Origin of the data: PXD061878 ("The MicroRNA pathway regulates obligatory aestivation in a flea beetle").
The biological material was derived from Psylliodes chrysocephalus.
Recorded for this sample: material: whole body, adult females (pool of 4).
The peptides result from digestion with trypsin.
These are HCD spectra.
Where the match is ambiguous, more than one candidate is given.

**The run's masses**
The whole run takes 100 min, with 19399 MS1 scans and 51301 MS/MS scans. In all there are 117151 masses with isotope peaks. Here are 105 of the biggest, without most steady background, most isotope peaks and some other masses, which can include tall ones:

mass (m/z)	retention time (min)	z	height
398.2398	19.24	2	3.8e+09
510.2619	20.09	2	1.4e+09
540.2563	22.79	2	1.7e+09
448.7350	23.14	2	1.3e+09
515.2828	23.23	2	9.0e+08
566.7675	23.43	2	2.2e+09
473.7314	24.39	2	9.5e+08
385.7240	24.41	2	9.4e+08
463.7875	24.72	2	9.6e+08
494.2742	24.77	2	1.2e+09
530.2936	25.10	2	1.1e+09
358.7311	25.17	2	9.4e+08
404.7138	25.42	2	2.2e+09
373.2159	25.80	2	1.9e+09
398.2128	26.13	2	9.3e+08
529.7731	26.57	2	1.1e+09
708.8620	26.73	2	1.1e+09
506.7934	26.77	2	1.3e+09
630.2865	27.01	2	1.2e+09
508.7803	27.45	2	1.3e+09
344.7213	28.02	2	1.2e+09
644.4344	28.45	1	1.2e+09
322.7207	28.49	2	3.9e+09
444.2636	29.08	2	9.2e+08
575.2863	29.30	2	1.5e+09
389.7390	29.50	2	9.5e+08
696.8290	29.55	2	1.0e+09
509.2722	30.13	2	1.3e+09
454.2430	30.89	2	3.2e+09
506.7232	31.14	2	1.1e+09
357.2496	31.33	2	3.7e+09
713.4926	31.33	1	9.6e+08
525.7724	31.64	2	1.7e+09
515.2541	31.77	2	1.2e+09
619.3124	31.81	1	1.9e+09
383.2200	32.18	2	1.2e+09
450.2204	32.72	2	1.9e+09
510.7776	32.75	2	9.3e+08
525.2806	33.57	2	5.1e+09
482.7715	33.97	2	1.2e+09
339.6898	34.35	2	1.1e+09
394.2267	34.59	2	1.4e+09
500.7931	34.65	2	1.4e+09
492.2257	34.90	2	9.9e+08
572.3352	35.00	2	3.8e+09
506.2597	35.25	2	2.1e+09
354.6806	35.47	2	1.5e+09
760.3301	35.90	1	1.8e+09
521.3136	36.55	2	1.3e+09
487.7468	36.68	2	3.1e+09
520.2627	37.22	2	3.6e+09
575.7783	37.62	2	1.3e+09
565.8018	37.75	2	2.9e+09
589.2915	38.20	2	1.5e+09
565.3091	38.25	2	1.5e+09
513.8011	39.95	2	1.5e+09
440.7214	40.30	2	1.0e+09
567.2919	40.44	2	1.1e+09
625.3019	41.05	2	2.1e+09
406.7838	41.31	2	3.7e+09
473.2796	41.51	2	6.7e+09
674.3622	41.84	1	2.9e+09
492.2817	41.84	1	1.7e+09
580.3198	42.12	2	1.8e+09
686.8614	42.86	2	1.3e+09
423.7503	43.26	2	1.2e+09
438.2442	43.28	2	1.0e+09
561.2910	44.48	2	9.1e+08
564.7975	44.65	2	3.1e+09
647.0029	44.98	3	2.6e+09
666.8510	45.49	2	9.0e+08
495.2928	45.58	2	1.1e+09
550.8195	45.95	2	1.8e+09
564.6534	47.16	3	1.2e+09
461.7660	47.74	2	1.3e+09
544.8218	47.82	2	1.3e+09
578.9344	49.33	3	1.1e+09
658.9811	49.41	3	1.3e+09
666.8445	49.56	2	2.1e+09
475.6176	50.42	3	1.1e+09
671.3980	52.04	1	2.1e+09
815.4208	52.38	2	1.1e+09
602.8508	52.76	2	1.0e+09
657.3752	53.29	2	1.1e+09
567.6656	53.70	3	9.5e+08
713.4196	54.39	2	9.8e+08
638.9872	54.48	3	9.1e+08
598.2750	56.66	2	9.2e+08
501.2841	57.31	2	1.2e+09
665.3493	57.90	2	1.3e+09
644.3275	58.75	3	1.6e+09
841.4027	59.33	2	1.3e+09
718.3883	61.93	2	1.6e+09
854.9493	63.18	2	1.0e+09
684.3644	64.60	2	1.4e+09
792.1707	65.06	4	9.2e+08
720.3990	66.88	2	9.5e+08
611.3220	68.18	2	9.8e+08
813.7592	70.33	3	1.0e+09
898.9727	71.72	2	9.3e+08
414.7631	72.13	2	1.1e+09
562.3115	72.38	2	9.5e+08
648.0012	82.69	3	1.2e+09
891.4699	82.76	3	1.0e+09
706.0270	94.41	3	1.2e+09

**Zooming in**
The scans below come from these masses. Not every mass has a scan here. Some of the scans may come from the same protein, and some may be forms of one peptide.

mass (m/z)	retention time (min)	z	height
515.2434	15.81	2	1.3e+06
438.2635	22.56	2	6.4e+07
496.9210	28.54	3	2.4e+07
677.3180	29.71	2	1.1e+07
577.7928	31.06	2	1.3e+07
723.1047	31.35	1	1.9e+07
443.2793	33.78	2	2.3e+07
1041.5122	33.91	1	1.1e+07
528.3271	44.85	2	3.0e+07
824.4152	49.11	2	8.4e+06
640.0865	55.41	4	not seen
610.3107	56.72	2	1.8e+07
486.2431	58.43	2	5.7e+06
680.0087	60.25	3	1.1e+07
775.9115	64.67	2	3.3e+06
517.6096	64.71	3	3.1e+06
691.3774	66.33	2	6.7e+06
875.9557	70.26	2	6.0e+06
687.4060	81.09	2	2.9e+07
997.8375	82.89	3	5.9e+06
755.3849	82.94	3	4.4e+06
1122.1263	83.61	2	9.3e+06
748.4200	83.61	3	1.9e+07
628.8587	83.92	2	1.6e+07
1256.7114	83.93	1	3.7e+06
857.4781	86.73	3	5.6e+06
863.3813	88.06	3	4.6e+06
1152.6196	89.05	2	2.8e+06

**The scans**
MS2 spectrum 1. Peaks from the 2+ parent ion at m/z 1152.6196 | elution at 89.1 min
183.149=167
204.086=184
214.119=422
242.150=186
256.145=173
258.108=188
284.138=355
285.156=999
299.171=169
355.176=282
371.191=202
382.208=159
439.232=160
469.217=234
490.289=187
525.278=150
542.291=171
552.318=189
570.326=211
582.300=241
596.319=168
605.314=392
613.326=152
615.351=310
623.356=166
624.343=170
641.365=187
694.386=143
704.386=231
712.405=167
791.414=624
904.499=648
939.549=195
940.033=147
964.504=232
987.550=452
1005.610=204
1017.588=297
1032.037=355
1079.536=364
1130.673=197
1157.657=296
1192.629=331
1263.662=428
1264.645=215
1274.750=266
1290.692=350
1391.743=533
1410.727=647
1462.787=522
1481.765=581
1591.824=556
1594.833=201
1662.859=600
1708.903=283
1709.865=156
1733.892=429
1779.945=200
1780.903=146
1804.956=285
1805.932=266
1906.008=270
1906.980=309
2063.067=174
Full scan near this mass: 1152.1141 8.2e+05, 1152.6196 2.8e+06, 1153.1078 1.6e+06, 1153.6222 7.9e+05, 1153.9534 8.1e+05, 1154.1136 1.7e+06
Explained peaks: 490.289 is y4 | 605.314 is y5 | 704.386 is y6 | 791.414 is y7 | 904.499 is y8 | 1017.588 is y9 | 1130.673 is y10 | 1290.692 is y11 | 1391.743 is y12 | 1462.787 is y13 | 1591.824 is y14 | 1662.859 is y15 | 1733.892 is y16 | 1804.956 is y17 | 1906.008 is y18 | 214.119 is b2 | 285.156 is b3 | 570.326 is b6 | 641.365 is b7 | 712.405 is b8 | 552.318 is b6-18 | 623.356 is b7-18 | 624.343 is b7-17 | 694.386 is b8-18 | 299.171 is int(NAL)
Possible identities:
1. VNALTAAAEATC(cam)LILSVDETIK as its M+1 isotope (firm)

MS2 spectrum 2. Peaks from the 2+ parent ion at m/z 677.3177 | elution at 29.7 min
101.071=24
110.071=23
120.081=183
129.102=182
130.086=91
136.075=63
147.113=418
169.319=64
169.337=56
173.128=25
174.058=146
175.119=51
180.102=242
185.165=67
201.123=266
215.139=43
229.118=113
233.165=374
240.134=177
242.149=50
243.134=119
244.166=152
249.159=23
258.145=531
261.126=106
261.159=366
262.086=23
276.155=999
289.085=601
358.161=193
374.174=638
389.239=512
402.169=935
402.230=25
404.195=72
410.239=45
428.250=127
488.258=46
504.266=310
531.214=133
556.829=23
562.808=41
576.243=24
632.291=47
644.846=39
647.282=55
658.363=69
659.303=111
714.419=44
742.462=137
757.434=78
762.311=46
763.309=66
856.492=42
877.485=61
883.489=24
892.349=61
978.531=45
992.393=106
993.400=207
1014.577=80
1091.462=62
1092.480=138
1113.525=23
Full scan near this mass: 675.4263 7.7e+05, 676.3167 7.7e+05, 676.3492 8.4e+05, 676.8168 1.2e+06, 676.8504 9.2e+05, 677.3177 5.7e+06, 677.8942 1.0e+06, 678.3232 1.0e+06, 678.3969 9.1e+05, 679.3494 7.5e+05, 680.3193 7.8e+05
Explained peaks: 147.113 is y1 | 244.166 is y2 | 404.195 is y3 | 576.243 is y5 | 647.282 is y6 | 762.311 is y7 | 992.393 is y9 | 1091.462 is y10 | 261.159 is b2 | 129.102 is y1-18 | 130.086 is y1-17 | 233.165 is a2 | 120.081 is immonium F | 763.309 is y7 iso1 | 993.400 is y9 iso1
Possible identities:
1. FLVTEDAGDC(cam)PK as its M+2 isotope (firm)

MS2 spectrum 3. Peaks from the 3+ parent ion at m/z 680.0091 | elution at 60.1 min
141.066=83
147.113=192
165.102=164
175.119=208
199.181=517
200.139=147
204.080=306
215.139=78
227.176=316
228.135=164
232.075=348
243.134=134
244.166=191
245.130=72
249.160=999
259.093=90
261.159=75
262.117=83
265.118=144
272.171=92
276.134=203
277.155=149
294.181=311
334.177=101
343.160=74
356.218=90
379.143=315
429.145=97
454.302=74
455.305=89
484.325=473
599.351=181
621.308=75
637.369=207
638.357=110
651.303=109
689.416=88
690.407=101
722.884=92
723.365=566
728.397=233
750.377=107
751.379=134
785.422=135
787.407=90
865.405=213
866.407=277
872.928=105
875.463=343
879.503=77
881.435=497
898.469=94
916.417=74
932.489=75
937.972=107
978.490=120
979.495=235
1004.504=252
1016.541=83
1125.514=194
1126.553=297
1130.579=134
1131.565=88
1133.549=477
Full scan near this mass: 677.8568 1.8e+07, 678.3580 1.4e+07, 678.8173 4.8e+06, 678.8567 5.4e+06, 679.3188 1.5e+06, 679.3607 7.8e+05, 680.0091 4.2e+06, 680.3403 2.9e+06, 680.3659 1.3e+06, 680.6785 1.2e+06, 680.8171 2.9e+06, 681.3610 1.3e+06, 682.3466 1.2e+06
Explained peaks: 147.113 is y1 | 294.181 is y2 | 637.369 is y5 | 879.503 is y7 | 722.884 is y12^2 | 787.407 is y13^2 | 881.435 is y15^2 | 937.972 is y16^2 | 277.155 is b2 | 334.177 is b3 | 872.928 is b15^2 | 249.160 is a2
Possible identities:
1. YIGMENTVNHLEPFVFK (firm)
Looks chimeric with: LLEEFEDPVLR [z=2] - 175.119 is y1 | 227.176 is b2 | 356.218 is b3 | 484.325 is y4 | 599.351 is y5 | 728.397 is y6 | 875.463 is y7 | 1004.504 is y8 | 1133.549 is y9

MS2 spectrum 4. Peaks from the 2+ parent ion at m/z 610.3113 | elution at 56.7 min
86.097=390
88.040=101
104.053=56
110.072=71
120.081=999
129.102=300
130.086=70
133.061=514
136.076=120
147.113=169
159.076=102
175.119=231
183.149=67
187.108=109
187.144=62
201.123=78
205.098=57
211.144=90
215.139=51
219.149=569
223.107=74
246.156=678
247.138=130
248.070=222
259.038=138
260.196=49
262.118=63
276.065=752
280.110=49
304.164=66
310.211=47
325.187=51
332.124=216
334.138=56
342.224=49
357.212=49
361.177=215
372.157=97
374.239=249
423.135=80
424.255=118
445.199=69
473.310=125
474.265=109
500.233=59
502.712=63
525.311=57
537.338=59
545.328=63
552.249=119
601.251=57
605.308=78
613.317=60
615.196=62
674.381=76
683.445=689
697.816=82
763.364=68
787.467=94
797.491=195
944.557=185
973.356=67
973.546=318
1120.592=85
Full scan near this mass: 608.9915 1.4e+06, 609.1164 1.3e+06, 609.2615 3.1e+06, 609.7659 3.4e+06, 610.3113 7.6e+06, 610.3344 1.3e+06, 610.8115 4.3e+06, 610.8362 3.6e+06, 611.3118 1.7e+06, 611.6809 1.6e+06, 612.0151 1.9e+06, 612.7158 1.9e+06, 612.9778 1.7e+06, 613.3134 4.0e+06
Explained peaks: 147.113 is y1 | 260.196 is y2 | 374.239 is y3 | 473.310 is y4 | 683.445 is y6 | 342.224 is y6^2 | 797.491 is y7 | 944.557 is y8 | 276.065 is b2 | 423.135 is b3 | 129.102 is y1-18 | 130.086 is y1-17 | 357.212 is y3-17 | 88.040 is a1 | 248.070 is a2 | 183.149 is int(PL-28) | 211.144 is int(PL) | 262.118 is int(FN) | 310.211 is int(PLV) | 325.187 is int(NPL) | 424.255 is int(NPLV) | 537.338 is int(PLVNL) | 86.097 is immonium L/I | 120.081 is immonium F
Possible identities:
1. DC(cam)FNPLVNLK (firm)

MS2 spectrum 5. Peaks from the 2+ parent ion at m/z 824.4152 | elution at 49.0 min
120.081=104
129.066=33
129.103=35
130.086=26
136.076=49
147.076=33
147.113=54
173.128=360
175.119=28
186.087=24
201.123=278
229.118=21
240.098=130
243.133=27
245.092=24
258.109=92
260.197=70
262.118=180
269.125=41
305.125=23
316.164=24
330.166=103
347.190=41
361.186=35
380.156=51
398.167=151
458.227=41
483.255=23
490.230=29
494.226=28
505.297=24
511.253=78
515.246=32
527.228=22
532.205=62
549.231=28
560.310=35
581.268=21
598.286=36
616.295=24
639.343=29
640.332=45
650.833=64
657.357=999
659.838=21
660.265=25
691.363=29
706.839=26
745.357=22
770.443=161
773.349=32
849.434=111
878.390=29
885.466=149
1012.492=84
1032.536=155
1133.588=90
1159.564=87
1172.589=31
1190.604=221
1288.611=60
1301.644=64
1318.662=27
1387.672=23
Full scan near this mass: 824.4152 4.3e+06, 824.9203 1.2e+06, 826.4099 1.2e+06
Explained peaks: 147.113 is y1 | 260.197 is y2 | 560.310 is y5 | 657.357 is y6 | 770.443 is y7 | 885.466 is y8 | 1032.536 is y9 | 1133.588 is y10 | 1190.604 is y11 | 1318.662 is y12 | 659.838 is y12^2 | 201.123 is b2 | 330.166 is b3 | 458.227 is b4 | 515.246 is b5 | 616.295 is b6 | 878.390 is b8 | 129.103 is y1-18 | 130.086 is y1-17 | 639.343 is y6-18 | 640.332 is y6-17 | 1172.589 is y11-18 | 1301.644 is y12-17 | 650.833 is y12-18^2 | 598.286 is b6-18 | 745.357 is b7-18 | 173.128 is a2 | 186.087 is int(QG) | 229.118 is int(DI) | 240.098 is int(EQ-18) | 243.133 is int(LE) | 258.109 is int(EQ) | 269.125 is int(PGN) | 398.167 is int(PGNE) | 511.253 is int(PGNEI) | 120.081 is immonium F
Possible identities:
1. SLEQGTFDIPGNEIK (firm)
Looks chimeric with: FNVEFYGTGETGSIK [z=2] - 262.118 is b2 | 361.186 is b3 | 490.230 is b4 | 505.297 is y5 | 691.363 is y7 | 849.434 is y9 | 1012.492 is y10 | 1159.564 is y11 | 1288.611 is y12 | 1387.672 is y13

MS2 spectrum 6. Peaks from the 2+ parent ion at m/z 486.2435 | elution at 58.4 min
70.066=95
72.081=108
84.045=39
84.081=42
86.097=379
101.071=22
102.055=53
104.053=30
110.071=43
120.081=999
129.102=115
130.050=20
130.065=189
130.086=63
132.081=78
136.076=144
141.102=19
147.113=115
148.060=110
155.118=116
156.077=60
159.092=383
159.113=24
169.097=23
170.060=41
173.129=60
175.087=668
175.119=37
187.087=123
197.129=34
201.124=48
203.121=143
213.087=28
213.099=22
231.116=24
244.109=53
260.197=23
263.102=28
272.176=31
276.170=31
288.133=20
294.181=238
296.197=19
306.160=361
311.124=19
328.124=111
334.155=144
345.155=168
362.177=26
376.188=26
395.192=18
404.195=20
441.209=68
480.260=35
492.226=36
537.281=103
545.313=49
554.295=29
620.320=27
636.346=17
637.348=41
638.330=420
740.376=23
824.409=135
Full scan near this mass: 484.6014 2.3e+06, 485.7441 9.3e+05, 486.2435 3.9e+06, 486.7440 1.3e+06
Explained peaks: 147.113 is y1 | 294.181 is y2 | 480.260 is y3 | 537.281 is y4 | 638.330 is y5 | 824.409 is y6 | 334.155 is b2 | 492.226 is b4 | 129.102 is y1-18 | 130.086 is y1-17 | 276.170 is y2-18 | 620.320 is y5-18 | 404.195 is y6-17^2 | 306.160 is a2 | 244.109 is int(GW) | 288.133 is int(WT) | 345.155 is int(WTG) | 84.081 is immonium K-17 | 120.081 is immonium F | 159.092 is immonium W
Possible identities:
1. FWTGWFK (firm)

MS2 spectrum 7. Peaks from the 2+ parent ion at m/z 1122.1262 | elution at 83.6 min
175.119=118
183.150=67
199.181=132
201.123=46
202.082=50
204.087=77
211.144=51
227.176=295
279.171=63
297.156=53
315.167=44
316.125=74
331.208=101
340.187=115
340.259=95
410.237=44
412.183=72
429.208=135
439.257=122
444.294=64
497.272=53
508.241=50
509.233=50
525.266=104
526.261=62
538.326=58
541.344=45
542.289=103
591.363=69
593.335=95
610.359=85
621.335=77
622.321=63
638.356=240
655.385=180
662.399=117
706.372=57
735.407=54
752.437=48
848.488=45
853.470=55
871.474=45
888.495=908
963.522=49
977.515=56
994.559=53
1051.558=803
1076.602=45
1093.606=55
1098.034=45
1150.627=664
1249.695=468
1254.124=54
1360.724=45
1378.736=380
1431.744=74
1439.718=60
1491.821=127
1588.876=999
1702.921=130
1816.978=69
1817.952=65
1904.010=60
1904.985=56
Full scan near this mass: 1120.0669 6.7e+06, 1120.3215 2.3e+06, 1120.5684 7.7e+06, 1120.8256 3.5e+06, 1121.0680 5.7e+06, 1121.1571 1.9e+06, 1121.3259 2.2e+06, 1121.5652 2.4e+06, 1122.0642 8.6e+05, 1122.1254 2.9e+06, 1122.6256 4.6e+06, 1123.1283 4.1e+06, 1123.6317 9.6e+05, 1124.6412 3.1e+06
Explained peaks: 175.119 is y1 | 331.208 is y3 | 444.294 is y4 | 591.363 is y5 | 662.399 is y6 | 888.495 is y8 | 1051.558 is y9 | 1150.627 is y10 | 1249.695 is y11 | 1378.736 is y12 | 1491.821 is y13 | 1588.876 is y14 | 1702.921 is y15 | 1816.978 is y16 | 1904.010 is y17 | 227.176 is b2 | 340.259 is b3 | 655.385 is b6 | 752.437 is b7 | 994.559 is b9 | 871.474 is y8-17 | 1360.724 is y12-18 | 638.356 is b6-17 | 735.407 is b7-17 | 848.488 is b8-17 | 1076.602 is b10-17 | 199.181 is a2 | 183.150 is int(PI-28) | 201.123 is int(LS) | 202.082 is int(SN) | 211.144 is int(PI) | 297.156 is int(LSN-18) | 315.167 is int(LSN) | 316.125 is int(SNN) | 340.187 is int(PIE) | 429.208 is int(LSNN) | 439.257 is int(PIEV) | 538.326 is int(PIEVV)
Possible identities:
1. LLLSNNPIEVVYPEAFLGVR (firm)

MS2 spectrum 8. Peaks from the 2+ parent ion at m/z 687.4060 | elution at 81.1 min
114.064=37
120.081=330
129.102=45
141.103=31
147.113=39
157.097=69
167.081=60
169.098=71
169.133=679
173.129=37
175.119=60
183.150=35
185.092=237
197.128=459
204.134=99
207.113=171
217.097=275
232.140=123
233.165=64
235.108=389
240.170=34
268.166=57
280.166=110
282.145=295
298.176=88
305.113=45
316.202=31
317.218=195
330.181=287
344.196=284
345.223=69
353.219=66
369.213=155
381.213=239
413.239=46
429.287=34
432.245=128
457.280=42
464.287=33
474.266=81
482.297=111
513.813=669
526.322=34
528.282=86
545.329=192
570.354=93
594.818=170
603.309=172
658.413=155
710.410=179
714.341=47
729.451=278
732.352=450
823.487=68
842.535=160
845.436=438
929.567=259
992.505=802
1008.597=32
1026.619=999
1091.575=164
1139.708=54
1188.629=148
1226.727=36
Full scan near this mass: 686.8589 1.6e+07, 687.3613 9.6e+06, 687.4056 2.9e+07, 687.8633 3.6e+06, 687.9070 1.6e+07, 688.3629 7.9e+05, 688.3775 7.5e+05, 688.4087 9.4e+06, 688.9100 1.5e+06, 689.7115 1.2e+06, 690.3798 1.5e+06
Explained peaks: 147.113 is y1 | 204.134 is y2 | 317.218 is y3 | 432.245 is y4 | 545.329 is y5 | 658.413 is y6 | 729.451 is y7 | 842.535 is y8 | 929.567 is y9 | 1026.619 is y10 | 513.813 is y10^2 | 1139.708 is y11 | 570.354 is y11^2 | 1226.727 is y12 | 235.108 is b2 | 129.102 is y1-18 | 217.097 is b2-18 | 330.181 is b3-18 | 207.113 is a2 | 157.097 is int(PS-28) | 167.081 is int(PS-18) | 185.092 is int(PS) | 280.166 is int(SLP-18) | 298.176 is int(SLP) | 369.213 is int(PSLA) | 413.239 is int(AILD) | 482.297 is int(PSLAI) | 120.081 is immonium F
Possible identities:
1. FSLPSLAILDLGK (firm)

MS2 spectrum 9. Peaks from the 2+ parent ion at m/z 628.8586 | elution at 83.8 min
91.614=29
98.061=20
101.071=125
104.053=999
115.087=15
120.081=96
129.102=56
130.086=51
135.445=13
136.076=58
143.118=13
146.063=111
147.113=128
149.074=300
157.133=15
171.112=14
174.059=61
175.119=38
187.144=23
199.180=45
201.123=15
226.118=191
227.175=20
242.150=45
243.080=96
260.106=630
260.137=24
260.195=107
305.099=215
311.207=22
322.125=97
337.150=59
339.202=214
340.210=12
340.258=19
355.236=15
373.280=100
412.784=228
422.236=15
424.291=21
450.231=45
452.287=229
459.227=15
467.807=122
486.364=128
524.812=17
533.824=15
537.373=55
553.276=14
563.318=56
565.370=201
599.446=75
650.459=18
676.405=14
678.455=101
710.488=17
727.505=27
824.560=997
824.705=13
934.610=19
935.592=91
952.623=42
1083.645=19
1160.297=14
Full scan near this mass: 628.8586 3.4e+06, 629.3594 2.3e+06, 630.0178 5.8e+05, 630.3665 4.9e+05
Explained peaks: 147.113 is y1 | 260.195 is y2 | 373.280 is y3 | 486.364 is y4 | 599.446 is y5 | 727.505 is y6 | 824.560 is y7 | 412.784 is y7^2 | 952.623 is y8 | 1083.645 is y9 | 174.059 is b1 | 305.099 is b2 | 129.102 is y1-18 | 130.086 is y1-17 | 710.488 is y6-17 | 935.592 is y8-17 | 533.824 is y9-17^2 | 146.063 is a1 | 199.180 is int(IL-28) | 226.118 is int(QP) | 227.175 is int(IL) | 242.150 is int(QI) | 260.106 is int(MQ) | 339.202 is int(PQI) | 340.258 is int(ILL) | 355.236 is int(QIL) | 452.287 is int(PQIL) | 565.370 is int(PQILL) | 678.455 is int(PQILLL) | 101.071 is immonium Q | 104.053 is immonium M
Possible identities:
1. (ac)-MMQPQILLLK (firm)

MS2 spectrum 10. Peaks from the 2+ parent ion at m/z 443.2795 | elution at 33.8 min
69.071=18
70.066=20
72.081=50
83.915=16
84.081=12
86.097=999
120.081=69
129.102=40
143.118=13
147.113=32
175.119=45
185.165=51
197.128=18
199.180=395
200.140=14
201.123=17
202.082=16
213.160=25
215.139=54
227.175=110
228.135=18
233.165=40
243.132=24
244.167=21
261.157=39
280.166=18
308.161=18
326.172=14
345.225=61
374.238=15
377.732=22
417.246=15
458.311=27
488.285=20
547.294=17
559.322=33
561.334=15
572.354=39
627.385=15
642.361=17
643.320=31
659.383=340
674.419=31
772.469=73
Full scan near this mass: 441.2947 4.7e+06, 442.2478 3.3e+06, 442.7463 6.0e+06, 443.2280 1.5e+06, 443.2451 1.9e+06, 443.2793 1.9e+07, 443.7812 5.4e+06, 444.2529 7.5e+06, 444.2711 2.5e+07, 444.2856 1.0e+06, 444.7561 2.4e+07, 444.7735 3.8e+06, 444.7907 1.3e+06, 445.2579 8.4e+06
Explained peaks: 175.119 is y1 | 345.225 is y3 | 458.311 is y4 | 572.354 is y5 | 659.383 is y6 | 772.469 is y7 | 227.175 is b2 | 642.361 is y6-17 | 377.732 is y7-18^2 | 199.180 is a2 | 200.140 is int(NL-28) | 201.123 is int(LS) | 202.082 is int(SN) | 228.135 is int(NL) | 86.097 is immonium L/I
Possible identities:
1. ILSNLGLR (firm)

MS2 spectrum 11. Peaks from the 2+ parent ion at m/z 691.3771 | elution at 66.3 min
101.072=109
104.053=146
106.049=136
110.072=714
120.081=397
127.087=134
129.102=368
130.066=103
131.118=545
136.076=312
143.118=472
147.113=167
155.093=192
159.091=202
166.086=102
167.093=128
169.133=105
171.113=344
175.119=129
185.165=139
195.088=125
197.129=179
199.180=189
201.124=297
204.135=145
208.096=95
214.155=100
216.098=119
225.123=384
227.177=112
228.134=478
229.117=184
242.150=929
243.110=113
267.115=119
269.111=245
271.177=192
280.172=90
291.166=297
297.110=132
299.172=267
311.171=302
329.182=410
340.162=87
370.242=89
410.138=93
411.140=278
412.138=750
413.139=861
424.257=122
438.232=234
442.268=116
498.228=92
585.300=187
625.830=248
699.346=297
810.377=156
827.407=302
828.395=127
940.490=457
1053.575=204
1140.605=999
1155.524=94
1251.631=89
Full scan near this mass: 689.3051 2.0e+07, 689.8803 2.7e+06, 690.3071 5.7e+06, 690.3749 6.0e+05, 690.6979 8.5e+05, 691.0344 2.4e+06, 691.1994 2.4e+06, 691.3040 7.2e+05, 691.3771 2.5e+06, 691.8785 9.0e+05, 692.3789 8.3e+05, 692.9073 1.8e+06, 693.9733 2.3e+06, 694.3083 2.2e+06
Explained peaks: 147.113 is y1 | 204.135 is y2 | 291.166 is y3 | 438.232 is y4 | 585.300 is y5 | 699.346 is y6 | 827.407 is y7 | 940.490 is y8 | 1053.575 is y9 | 1140.605 is y10 | 242.150 is b2 | 329.182 is b3 | 442.268 is b4 | 129.102 is y1-18 | 810.377 is y7-17 | 1251.631 is y11-17 | 625.830 is y11-18^2 | 225.123 is b2-17 | 311.171 is b3-18 | 424.257 is b4-18 | 214.155 is a2 | 199.180 is int(LL-28) | 201.124 is int(SL) | 216.098 is int(QS) | 227.177 is int(LL) | 243.110 is int(QN) | 101.072 is immonium Q | 120.081 is immonium F
Possible identities:
1. IQSLLQNFFSGK (firm)

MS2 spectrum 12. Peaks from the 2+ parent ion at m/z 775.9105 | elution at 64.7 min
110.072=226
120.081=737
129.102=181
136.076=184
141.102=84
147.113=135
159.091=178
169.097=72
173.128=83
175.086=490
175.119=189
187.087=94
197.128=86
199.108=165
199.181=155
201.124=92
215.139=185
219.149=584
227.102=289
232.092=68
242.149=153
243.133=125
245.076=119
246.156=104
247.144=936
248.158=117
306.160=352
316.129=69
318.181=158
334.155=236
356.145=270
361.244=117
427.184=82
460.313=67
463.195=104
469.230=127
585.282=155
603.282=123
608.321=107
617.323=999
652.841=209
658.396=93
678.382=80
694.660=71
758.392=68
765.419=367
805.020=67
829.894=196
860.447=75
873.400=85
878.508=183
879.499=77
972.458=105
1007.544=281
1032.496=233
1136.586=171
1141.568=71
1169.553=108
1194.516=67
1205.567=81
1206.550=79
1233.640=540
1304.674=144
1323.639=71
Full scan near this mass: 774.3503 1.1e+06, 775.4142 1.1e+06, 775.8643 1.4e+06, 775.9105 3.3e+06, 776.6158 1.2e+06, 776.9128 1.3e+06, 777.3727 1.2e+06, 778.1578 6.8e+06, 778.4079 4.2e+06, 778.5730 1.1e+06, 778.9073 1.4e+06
Explained peaks: 147.113 is y1 | 248.158 is y2 | 361.244 is y3 | 460.313 is y4 | 678.382 is y6 | 765.419 is y7 | 878.508 is y8 | 1007.544 is y9 | 1136.586 is y10 | 1233.640 is y11 | 617.323 is y11^2 | 1304.674 is y12 | 652.841 is y12^2 | 247.144 is b2 | 318.181 is b3 | 129.102 is y1-18 | 608.321 is y11-18^2 | 219.149 is a2 | 141.102 is int(AP-28) | 169.097 is int(AP) | 173.128 is int(IS-28) | 197.128 is int(LT-18) | 199.108 is int(PE-28) | 201.124 is int(IS) | 215.139 is int(LT) | 227.102 is int(PE) | 243.133 is int(EI) | 356.145 is int(PEE) | 427.184 is int(APEE) | 469.230 is int(PEEI) | 120.081 is immonium F
Possible identities:
1. VFAPEEISSMVLTK (firm)

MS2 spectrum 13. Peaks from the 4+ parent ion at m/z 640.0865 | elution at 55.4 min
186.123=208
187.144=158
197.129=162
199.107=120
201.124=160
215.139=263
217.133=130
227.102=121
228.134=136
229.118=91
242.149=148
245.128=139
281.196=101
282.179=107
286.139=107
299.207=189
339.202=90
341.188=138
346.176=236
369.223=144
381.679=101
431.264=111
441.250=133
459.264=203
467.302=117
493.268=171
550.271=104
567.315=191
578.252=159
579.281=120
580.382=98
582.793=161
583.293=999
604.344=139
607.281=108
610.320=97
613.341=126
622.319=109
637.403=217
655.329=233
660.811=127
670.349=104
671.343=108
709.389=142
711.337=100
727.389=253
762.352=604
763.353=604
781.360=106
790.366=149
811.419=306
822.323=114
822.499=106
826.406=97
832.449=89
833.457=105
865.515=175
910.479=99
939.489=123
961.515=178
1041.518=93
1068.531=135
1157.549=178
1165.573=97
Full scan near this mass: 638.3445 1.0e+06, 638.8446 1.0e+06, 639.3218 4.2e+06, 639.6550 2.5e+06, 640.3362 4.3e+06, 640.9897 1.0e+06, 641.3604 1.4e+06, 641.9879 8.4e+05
Explained peaks: 341.188 is y3 | 655.329 is y5 | 811.419 is y7 | 910.479 is y8 | 1157.549 is y10 | 579.281 is y10^2 | 660.811 is y11^2 | 711.337 is y12^2 | 790.366 is y14^2 | 1165.573 is y22^2 | 583.293 is y22^4 | 299.207 is b3 | 467.302 is b5 | 580.382 is b6 | 637.403 is b7 | 865.515 is b9 | 186.123 is y2-18 | 781.360 is y14-18^2 | 281.196 is b3-18 | 282.179 is b3-17 | 242.149 is int(AIG) | 286.139 is int(GID) | 339.202 is int(PAIG) | 567.315 is int(PAIGID)
Possible identities:
1. VKAPAIGIDLGTTYSC(cam)VGVWQHGK (firm)

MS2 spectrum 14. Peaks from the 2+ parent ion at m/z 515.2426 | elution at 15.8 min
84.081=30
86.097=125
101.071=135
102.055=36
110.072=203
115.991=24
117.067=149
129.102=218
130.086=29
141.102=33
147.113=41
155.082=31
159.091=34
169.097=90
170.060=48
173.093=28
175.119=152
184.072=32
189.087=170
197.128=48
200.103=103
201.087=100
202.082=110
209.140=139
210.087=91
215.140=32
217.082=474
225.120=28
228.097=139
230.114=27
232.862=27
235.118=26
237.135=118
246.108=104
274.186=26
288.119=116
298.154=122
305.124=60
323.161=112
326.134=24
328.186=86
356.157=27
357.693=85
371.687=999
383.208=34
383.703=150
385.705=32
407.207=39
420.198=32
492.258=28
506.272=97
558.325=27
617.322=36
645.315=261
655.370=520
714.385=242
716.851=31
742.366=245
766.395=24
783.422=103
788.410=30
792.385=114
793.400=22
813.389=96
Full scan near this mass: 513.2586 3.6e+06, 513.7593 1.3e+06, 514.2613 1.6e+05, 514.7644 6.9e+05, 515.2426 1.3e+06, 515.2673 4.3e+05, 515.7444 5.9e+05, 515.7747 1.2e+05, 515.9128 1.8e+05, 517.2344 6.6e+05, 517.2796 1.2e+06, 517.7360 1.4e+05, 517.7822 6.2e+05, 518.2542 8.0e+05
Explained peaks: 175.119 is y1 | 645.315 is y6 | 323.161 is y6^2 | 742.366 is y7 | 371.687 is y7^2 | 407.207 is y8^2 | 217.082 is b2 | 288.119 is b3 | 189.087 is a2 | 101.071 is immonium Q | 102.055 is immonium E
Possible identities:
1. SEAPPQMGGR (firm)

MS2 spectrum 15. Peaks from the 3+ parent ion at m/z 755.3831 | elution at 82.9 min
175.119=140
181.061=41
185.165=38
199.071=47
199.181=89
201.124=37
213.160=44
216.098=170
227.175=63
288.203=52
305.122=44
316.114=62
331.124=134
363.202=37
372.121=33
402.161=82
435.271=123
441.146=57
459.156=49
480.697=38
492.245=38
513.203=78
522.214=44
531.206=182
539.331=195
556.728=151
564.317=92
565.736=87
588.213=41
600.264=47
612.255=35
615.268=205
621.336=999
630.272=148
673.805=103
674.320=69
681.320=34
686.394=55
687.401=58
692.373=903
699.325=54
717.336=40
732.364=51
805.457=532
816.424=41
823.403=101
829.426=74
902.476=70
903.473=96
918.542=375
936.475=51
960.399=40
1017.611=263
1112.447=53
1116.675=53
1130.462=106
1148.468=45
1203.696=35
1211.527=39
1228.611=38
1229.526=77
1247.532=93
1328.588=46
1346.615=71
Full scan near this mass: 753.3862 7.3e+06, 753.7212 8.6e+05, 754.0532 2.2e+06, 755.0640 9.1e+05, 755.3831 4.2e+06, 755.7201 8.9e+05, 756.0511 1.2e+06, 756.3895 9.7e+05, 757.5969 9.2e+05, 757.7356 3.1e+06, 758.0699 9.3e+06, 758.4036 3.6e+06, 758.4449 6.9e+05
Explained peaks: 175.119 is y1 | 288.203 is y2 | 435.271 is y3 | 564.317 is y4 | 621.336 is y5 | 692.373 is y6 | 805.457 is y7 | 918.542 is y8 | 1017.611 is y9 | 1116.675 is y10 | 1203.696 is y11 | 216.098 is b2 | 331.124 is b3 | 402.161 is b4 | 531.206 is b5 | 630.272 is b6 | 960.399 is b10 | 1148.468 is b12 | 1247.532 is b13 | 1346.615 is b14 | 199.071 is b2-17 | 612.255 is b6-18 | 1130.462 is b12-18 | 1229.526 is b13-18 | 1328.588 is b14-18 | 185.165 is int(VL-28) | 199.181 is int(LL-28) | 213.160 is int(VL) | 227.175 is int(LL) | 316.114 is int(DAE)
Possible identities:
1. SQDAEVGDGTTSVVLLAGEFLR (firm)

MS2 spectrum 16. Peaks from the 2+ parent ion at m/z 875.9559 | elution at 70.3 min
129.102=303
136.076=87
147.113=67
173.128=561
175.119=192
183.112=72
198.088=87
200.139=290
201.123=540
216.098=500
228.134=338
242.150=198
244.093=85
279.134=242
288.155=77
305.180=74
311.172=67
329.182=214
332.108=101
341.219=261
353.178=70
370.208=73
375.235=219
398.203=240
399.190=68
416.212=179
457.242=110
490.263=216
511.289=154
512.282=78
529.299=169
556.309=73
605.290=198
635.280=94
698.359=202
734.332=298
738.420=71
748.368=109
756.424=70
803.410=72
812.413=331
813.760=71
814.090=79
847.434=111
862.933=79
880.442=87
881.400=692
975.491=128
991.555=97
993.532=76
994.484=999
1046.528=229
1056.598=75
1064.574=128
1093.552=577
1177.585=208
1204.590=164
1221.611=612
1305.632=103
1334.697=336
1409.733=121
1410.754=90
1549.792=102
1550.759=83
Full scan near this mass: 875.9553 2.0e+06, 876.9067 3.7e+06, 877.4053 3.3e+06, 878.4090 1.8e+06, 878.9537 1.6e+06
Explained peaks: 175.119 is y1 | 375.235 is y3 | 490.263 is y4 | 605.290 is y5 | 734.332 is y6 | 881.400 is y7 | 994.484 is y8 | 1093.552 is y9 | 1221.611 is y10 | 1334.697 is y11 | 1549.792 is y13 | 201.123 is b2 | 288.155 is b3 | 416.212 is b4 | 529.299 is b5 | 756.424 is b7 | 1204.590 is y10-17 | 183.112 is b2-18 | 398.203 is b4-18 | 399.190 is b4-17 | 511.289 is b5-18 | 738.420 is b7-18 | 173.128 is a2 | 198.088 is int(SQ-18) | 200.139 is int(QV-28) | 216.098 is int(SQ) | 228.134 is int(QV) | 242.150 is int(QL) | 311.172 is int(ISQ-18) | 329.182 is int(ISQ) | 341.219 is int(LQV) | 370.208 is int(QLQ) | 457.242 is int(SQLQ)
Possible identities:
1. SISQLQVLFEDDSIR as its M+1 isotope (firm)

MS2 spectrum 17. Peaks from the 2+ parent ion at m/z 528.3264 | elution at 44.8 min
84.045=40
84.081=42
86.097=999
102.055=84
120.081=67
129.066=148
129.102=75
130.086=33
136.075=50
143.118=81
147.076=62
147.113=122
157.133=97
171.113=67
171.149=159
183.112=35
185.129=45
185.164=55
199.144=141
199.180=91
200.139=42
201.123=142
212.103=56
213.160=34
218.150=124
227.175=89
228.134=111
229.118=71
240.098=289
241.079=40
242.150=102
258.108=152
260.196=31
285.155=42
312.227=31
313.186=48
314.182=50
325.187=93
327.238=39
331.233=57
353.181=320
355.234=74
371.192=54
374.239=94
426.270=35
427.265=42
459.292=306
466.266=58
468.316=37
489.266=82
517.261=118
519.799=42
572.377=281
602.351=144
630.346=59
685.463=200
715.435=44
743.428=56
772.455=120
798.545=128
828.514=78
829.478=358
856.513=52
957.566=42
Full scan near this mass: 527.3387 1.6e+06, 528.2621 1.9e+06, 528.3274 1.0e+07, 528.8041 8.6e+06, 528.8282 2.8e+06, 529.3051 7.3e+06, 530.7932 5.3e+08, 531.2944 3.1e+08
Explained peaks: 147.113 is y1 | 218.150 is y2 | 331.233 is y3 | 459.292 is y5 | 572.377 is y6 | 685.463 is y7 | 798.545 is y8 | 258.108 is b2 | 371.192 is b3 | 129.102 is y1-18 | 130.086 is y1-17 | 200.139 is y2-18 | 201.123 is y2-17 | 240.098 is b2-18 | 241.079 is b2-17 | 353.181 is b3-18 | 466.266 is b4-18 | 102.055 is a1 | 129.066 is int(GA) | 143.118 is int(IG-28) | 157.133 is int(AI-28) | 171.113 is int(IG) | 185.129 is int(AI) | 199.180 is int(LL-28) | 227.175 is int(LL) | 242.150 is int(QL) | 313.186 is int(GAIA) | 355.234 is int(QLL) | 468.316 is int(QLLI) | 84.045 is immonium E-18 | 84.081 is immonium K-17 | 86.097 is immonium L/I
Possible identities:
1. EQLLIGAIAK (firm)

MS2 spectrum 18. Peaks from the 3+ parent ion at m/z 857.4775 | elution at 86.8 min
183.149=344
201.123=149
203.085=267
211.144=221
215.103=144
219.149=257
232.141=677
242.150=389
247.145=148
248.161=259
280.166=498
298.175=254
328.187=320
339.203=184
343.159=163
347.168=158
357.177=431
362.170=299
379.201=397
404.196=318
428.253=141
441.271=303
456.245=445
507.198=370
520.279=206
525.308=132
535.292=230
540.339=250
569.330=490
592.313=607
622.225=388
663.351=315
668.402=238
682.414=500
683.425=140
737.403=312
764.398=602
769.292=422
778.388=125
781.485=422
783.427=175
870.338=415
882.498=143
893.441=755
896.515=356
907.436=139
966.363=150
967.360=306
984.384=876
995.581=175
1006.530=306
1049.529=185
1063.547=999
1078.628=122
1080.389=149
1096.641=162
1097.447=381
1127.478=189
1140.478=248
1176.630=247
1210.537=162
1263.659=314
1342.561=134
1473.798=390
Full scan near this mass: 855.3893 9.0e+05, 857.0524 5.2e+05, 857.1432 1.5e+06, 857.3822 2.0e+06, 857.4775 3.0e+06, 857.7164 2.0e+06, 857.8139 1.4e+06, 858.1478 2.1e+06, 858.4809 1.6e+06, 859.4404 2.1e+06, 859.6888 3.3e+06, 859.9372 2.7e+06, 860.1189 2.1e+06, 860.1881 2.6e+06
Explained peaks: 248.161 is y2 | 379.201 is y3 | 535.292 is y5 | 592.313 is y6 | 663.351 is y7 | 764.398 is y8 | 893.441 is y9 | 1006.530 is y10 | 1063.547 is y11 | 1176.630 is y12 | 1263.659 is y13 | 1473.798 is y15 | 737.403 is y15^2 | 242.150 is b2 | 357.177 is b3 | 456.245 is b4 | 569.330 is b5 | 682.414 is b6 | 781.485 is b7 | 896.515 is b8 | 995.581 is b9 | 428.253 is a4 | 183.149 is int(PL-28) | 201.123 is int(VT) | 211.144 is int(PL) | 215.103 is int(DV) | 280.166 is int(VTP-18) | 298.175 is int(VTP) | 328.187 is int(DVL) | 343.159 is int(QDV) | 441.271 is int(DVLL)
Possible identities:
1. IQDVLLVDVTPLSLGIETAGGVMTK as its M+1 isotope (firm)

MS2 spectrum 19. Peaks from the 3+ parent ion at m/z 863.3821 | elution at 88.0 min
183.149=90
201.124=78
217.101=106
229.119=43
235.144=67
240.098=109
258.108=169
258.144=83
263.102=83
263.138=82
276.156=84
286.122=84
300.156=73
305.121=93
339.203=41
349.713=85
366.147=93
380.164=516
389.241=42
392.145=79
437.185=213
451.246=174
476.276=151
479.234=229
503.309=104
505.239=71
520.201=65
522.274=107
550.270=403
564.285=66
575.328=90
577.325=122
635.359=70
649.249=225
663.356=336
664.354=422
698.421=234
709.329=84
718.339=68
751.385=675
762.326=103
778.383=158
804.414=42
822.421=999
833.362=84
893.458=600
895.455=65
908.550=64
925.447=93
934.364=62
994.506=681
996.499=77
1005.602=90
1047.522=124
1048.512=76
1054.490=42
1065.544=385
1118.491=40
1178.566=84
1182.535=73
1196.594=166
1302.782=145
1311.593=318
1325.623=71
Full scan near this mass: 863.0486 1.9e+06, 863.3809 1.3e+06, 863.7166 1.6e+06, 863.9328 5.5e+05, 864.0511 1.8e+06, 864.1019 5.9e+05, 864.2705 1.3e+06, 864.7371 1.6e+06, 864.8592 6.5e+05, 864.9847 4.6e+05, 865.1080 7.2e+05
Explained peaks: -
Possible identities: unidentified

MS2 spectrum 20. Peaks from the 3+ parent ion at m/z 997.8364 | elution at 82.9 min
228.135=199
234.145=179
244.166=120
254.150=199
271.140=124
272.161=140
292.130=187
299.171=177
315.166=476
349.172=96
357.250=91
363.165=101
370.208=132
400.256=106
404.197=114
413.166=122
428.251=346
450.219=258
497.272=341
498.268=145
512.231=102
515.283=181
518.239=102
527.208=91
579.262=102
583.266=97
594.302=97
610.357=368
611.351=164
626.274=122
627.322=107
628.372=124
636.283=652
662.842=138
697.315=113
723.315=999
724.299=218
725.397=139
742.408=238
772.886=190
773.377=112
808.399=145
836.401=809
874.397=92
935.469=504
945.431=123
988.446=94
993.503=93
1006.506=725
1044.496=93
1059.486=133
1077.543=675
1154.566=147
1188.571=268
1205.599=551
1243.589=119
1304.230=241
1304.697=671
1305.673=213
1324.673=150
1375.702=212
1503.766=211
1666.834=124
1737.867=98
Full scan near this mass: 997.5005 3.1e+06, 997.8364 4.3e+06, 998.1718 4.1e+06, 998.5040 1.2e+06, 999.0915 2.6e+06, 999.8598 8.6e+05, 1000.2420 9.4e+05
Explained peaks: 234.145 is y2 | 349.172 is y3 | 450.219 is y4 | 579.262 is y5 | 636.283 is y6 | 723.315 is y7 | 836.401 is y8 | 935.469 is y9 | 1006.506 is y10 | 1077.543 is y11 | 1205.599 is y12 | 1375.702 is y14 | 1503.766 is y16 | 1666.834 is y17 | 1737.867 is y18 | 315.166 is b3 | 428.251 is b4 | 515.283 is b5 | 628.372 is b6 | 742.408 is b7 | 1154.566 is b11 | 1324.673 is b13 | 1188.571 is y12-17 | 594.302 is y12-18^2 | 497.272 is b5-18 | 610.357 is b6-18 | 400.256 is a4 | 228.135 is int(LN) | 271.140 is int(QAA) | 292.130 is int(AYG) | 299.171 is int(AVQ) | 363.165 is int(AYGA) | 370.208 is int(AAVQ) | 413.166 is int(PDEA) | 512.231 is int(PDEAV)
Possible identities:
1. SLNLSINPDEAVAYGAAVQAAVLSGETDSK as its M+1 isotope (firm)

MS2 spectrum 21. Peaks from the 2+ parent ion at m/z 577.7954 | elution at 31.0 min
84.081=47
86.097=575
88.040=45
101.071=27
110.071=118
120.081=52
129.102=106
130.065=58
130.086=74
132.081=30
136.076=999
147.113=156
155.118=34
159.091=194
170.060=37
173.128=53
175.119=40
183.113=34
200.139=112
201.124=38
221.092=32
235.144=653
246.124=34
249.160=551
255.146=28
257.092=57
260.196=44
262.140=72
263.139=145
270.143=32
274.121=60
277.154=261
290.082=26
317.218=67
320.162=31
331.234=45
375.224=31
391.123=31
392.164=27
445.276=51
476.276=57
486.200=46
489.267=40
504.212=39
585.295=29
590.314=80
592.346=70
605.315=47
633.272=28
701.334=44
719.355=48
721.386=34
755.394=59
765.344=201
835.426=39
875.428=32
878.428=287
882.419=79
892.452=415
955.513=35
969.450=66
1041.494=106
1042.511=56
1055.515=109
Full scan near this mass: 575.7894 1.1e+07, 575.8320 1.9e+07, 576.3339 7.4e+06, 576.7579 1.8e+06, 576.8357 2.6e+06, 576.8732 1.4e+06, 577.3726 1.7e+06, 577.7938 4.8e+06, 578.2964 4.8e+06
Explained peaks: 147.113 is y1 | 260.196 is y2 | 331.234 is y3 | 445.276 is y4 | 592.346 is y5 | 721.386 is y6 | 835.426 is y7 | 892.452 is y8 | 1055.515 is y9 | 263.139 is b2 | 320.162 is b3 | 129.102 is y1-18 | 130.086 is y1-17 | 875.428 is y8-17 | 235.144 is a2 | 221.092 is int(YG) | 84.081 is immonium K-17 | 86.097 is immonium L/I | 120.081 is immonium F | 136.076 is immonium Y
Possible identities:
1. VYGNEFNALK (firm)

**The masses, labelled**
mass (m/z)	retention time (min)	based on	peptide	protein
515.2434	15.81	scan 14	SEAPPQMGGR	T-complex protein 1 subunit eta (A0A9P0CRP6)
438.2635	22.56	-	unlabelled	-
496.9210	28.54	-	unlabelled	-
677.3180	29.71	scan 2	FLVTEDAGDC(cam)PK as its M+2 isotope	Insulin-like growth factor-binding protein complex acid labile subunit (A0A9P0CKG2)
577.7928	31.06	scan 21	VYGNEFNALK	Insulin-like growth factor-binding protein complex acid labile subunit (A0A9P0CKG2)
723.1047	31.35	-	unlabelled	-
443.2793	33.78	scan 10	ILSNLGLR	Insulin-like growth factor-binding protein complex acid labile subunit (A0A9P0CKG2)
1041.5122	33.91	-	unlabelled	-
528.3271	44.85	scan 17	EQLLIGAIAK	T-complex protein 1 subunit eta (A0A9P0CRP6)
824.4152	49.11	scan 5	SLEQGTFDIPGNEIK	Insulin-like growth factor-binding protein complex acid labile subunit (A0A9P0CKG2)
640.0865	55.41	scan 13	VKAPAIGIDLGTTYSC(cam)VGVWQHGK	Heat shock protein 70 (A0A9P0CGX1)
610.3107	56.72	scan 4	DC(cam)FNPLVNLK	Insulin-like growth factor-binding protein complex acid labile subunit (A0A9P0CKG2)
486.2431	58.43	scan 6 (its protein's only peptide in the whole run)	FWTGWFK	Protein phosphatase methylesterase 1 (A0A9P0CQE8) (rests on one peptide)
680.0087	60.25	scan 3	YIGMENTVNHLEPFVFK	Insulin-like growth factor-binding protein complex acid labile subunit (A0A9P0CKG2)
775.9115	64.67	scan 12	VFAPEEISSMVLTK	Heat shock protein 70 (A0A9P0CGX1)
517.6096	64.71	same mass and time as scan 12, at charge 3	VFAPEEISSMVLTK	Heat shock protein 70 (A0A9P0CGX1)
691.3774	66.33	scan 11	IQSLLQNFFSGK	Heat shock protein 70 (A0A9P0CGX1)
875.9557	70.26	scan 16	SISQLQVLFEDDSIR as its M+1 isotope	Insulin-like growth factor-binding protein complex acid labile subunit (A0A9P0CKG2)
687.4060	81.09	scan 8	FSLPSLAILDLGK	Insulin-like growth factor-binding protein complex acid labile subunit (A0A9P0CKG2)
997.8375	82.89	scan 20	SLNLSINPDEAVAYGAAVQAAVLSGETDSK as its M+1 isotope	Heat shock protein 70 (A0A9P0CGX1)
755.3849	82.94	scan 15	SQDAEVGDGTTSVVLLAGEFLR	T-complex protein 1 subunit eta (A0A9P0CRP6)
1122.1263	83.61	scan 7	LLLSNNPIEVVYPEAFLGVR	Insulin-like growth factor-binding protein complex acid labile subunit (A0A9P0CKG2)
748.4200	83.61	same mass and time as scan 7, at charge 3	LLLSNNPIEVVYPEAFLGVR	Insulin-like growth factor-binding protein complex acid labile subunit (A0A9P0CKG2)
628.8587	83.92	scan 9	(ac)-MMQPQILLLK	T-complex protein 1 subunit eta (A0A9P0CRP6)
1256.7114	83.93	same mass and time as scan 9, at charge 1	(ac)-MMQPQILLLK	T-complex protein 1 subunit eta (A0A9P0CRP6)
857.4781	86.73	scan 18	IQDVLLVDVTPLSLGIETAGGVMTK as its M+1 isotope	Heat shock protein 70 (A0A9P0CGX1)
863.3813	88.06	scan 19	unlabelled	-
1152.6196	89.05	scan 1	VNALTAAAEATC(cam)LILSVDETIK as its M+1 isotope	T-complex protein 1 subunit eta (A0A9P0CRP6)

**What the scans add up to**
- Scans 1, 9, 14, 15 and 17: 5 peptides of T-complex protein 1 subunit eta (PSYICH_LOCUS4413, A0A9P0CRP6). These scans cover residues 1-10, 85-106, 431-440, 500-521 and 525-534 of its 540 residues.
- Scans 2, 3, 4, 5, 7, 8, 10, 16 and 21: 9 peptides of Insulin-like growth factor-binding protein complex acid labile subunit (PSYICH_LOCUS2469, A0A9P0CKG2). These scans cover residues 73-87, 113-132, 136-152, 196-205, 217-226, 344-356, 388-414 and 477-484 of its 491 residues.
- Scans 11, 12, 13, 18 and 20: 5 peptides of Heat shock protein 70 (PSYICH_LOCUS746, A0A9P0CGX1). These scans cover residues 2-25, 113-126 and 347-413 of its 644 residues.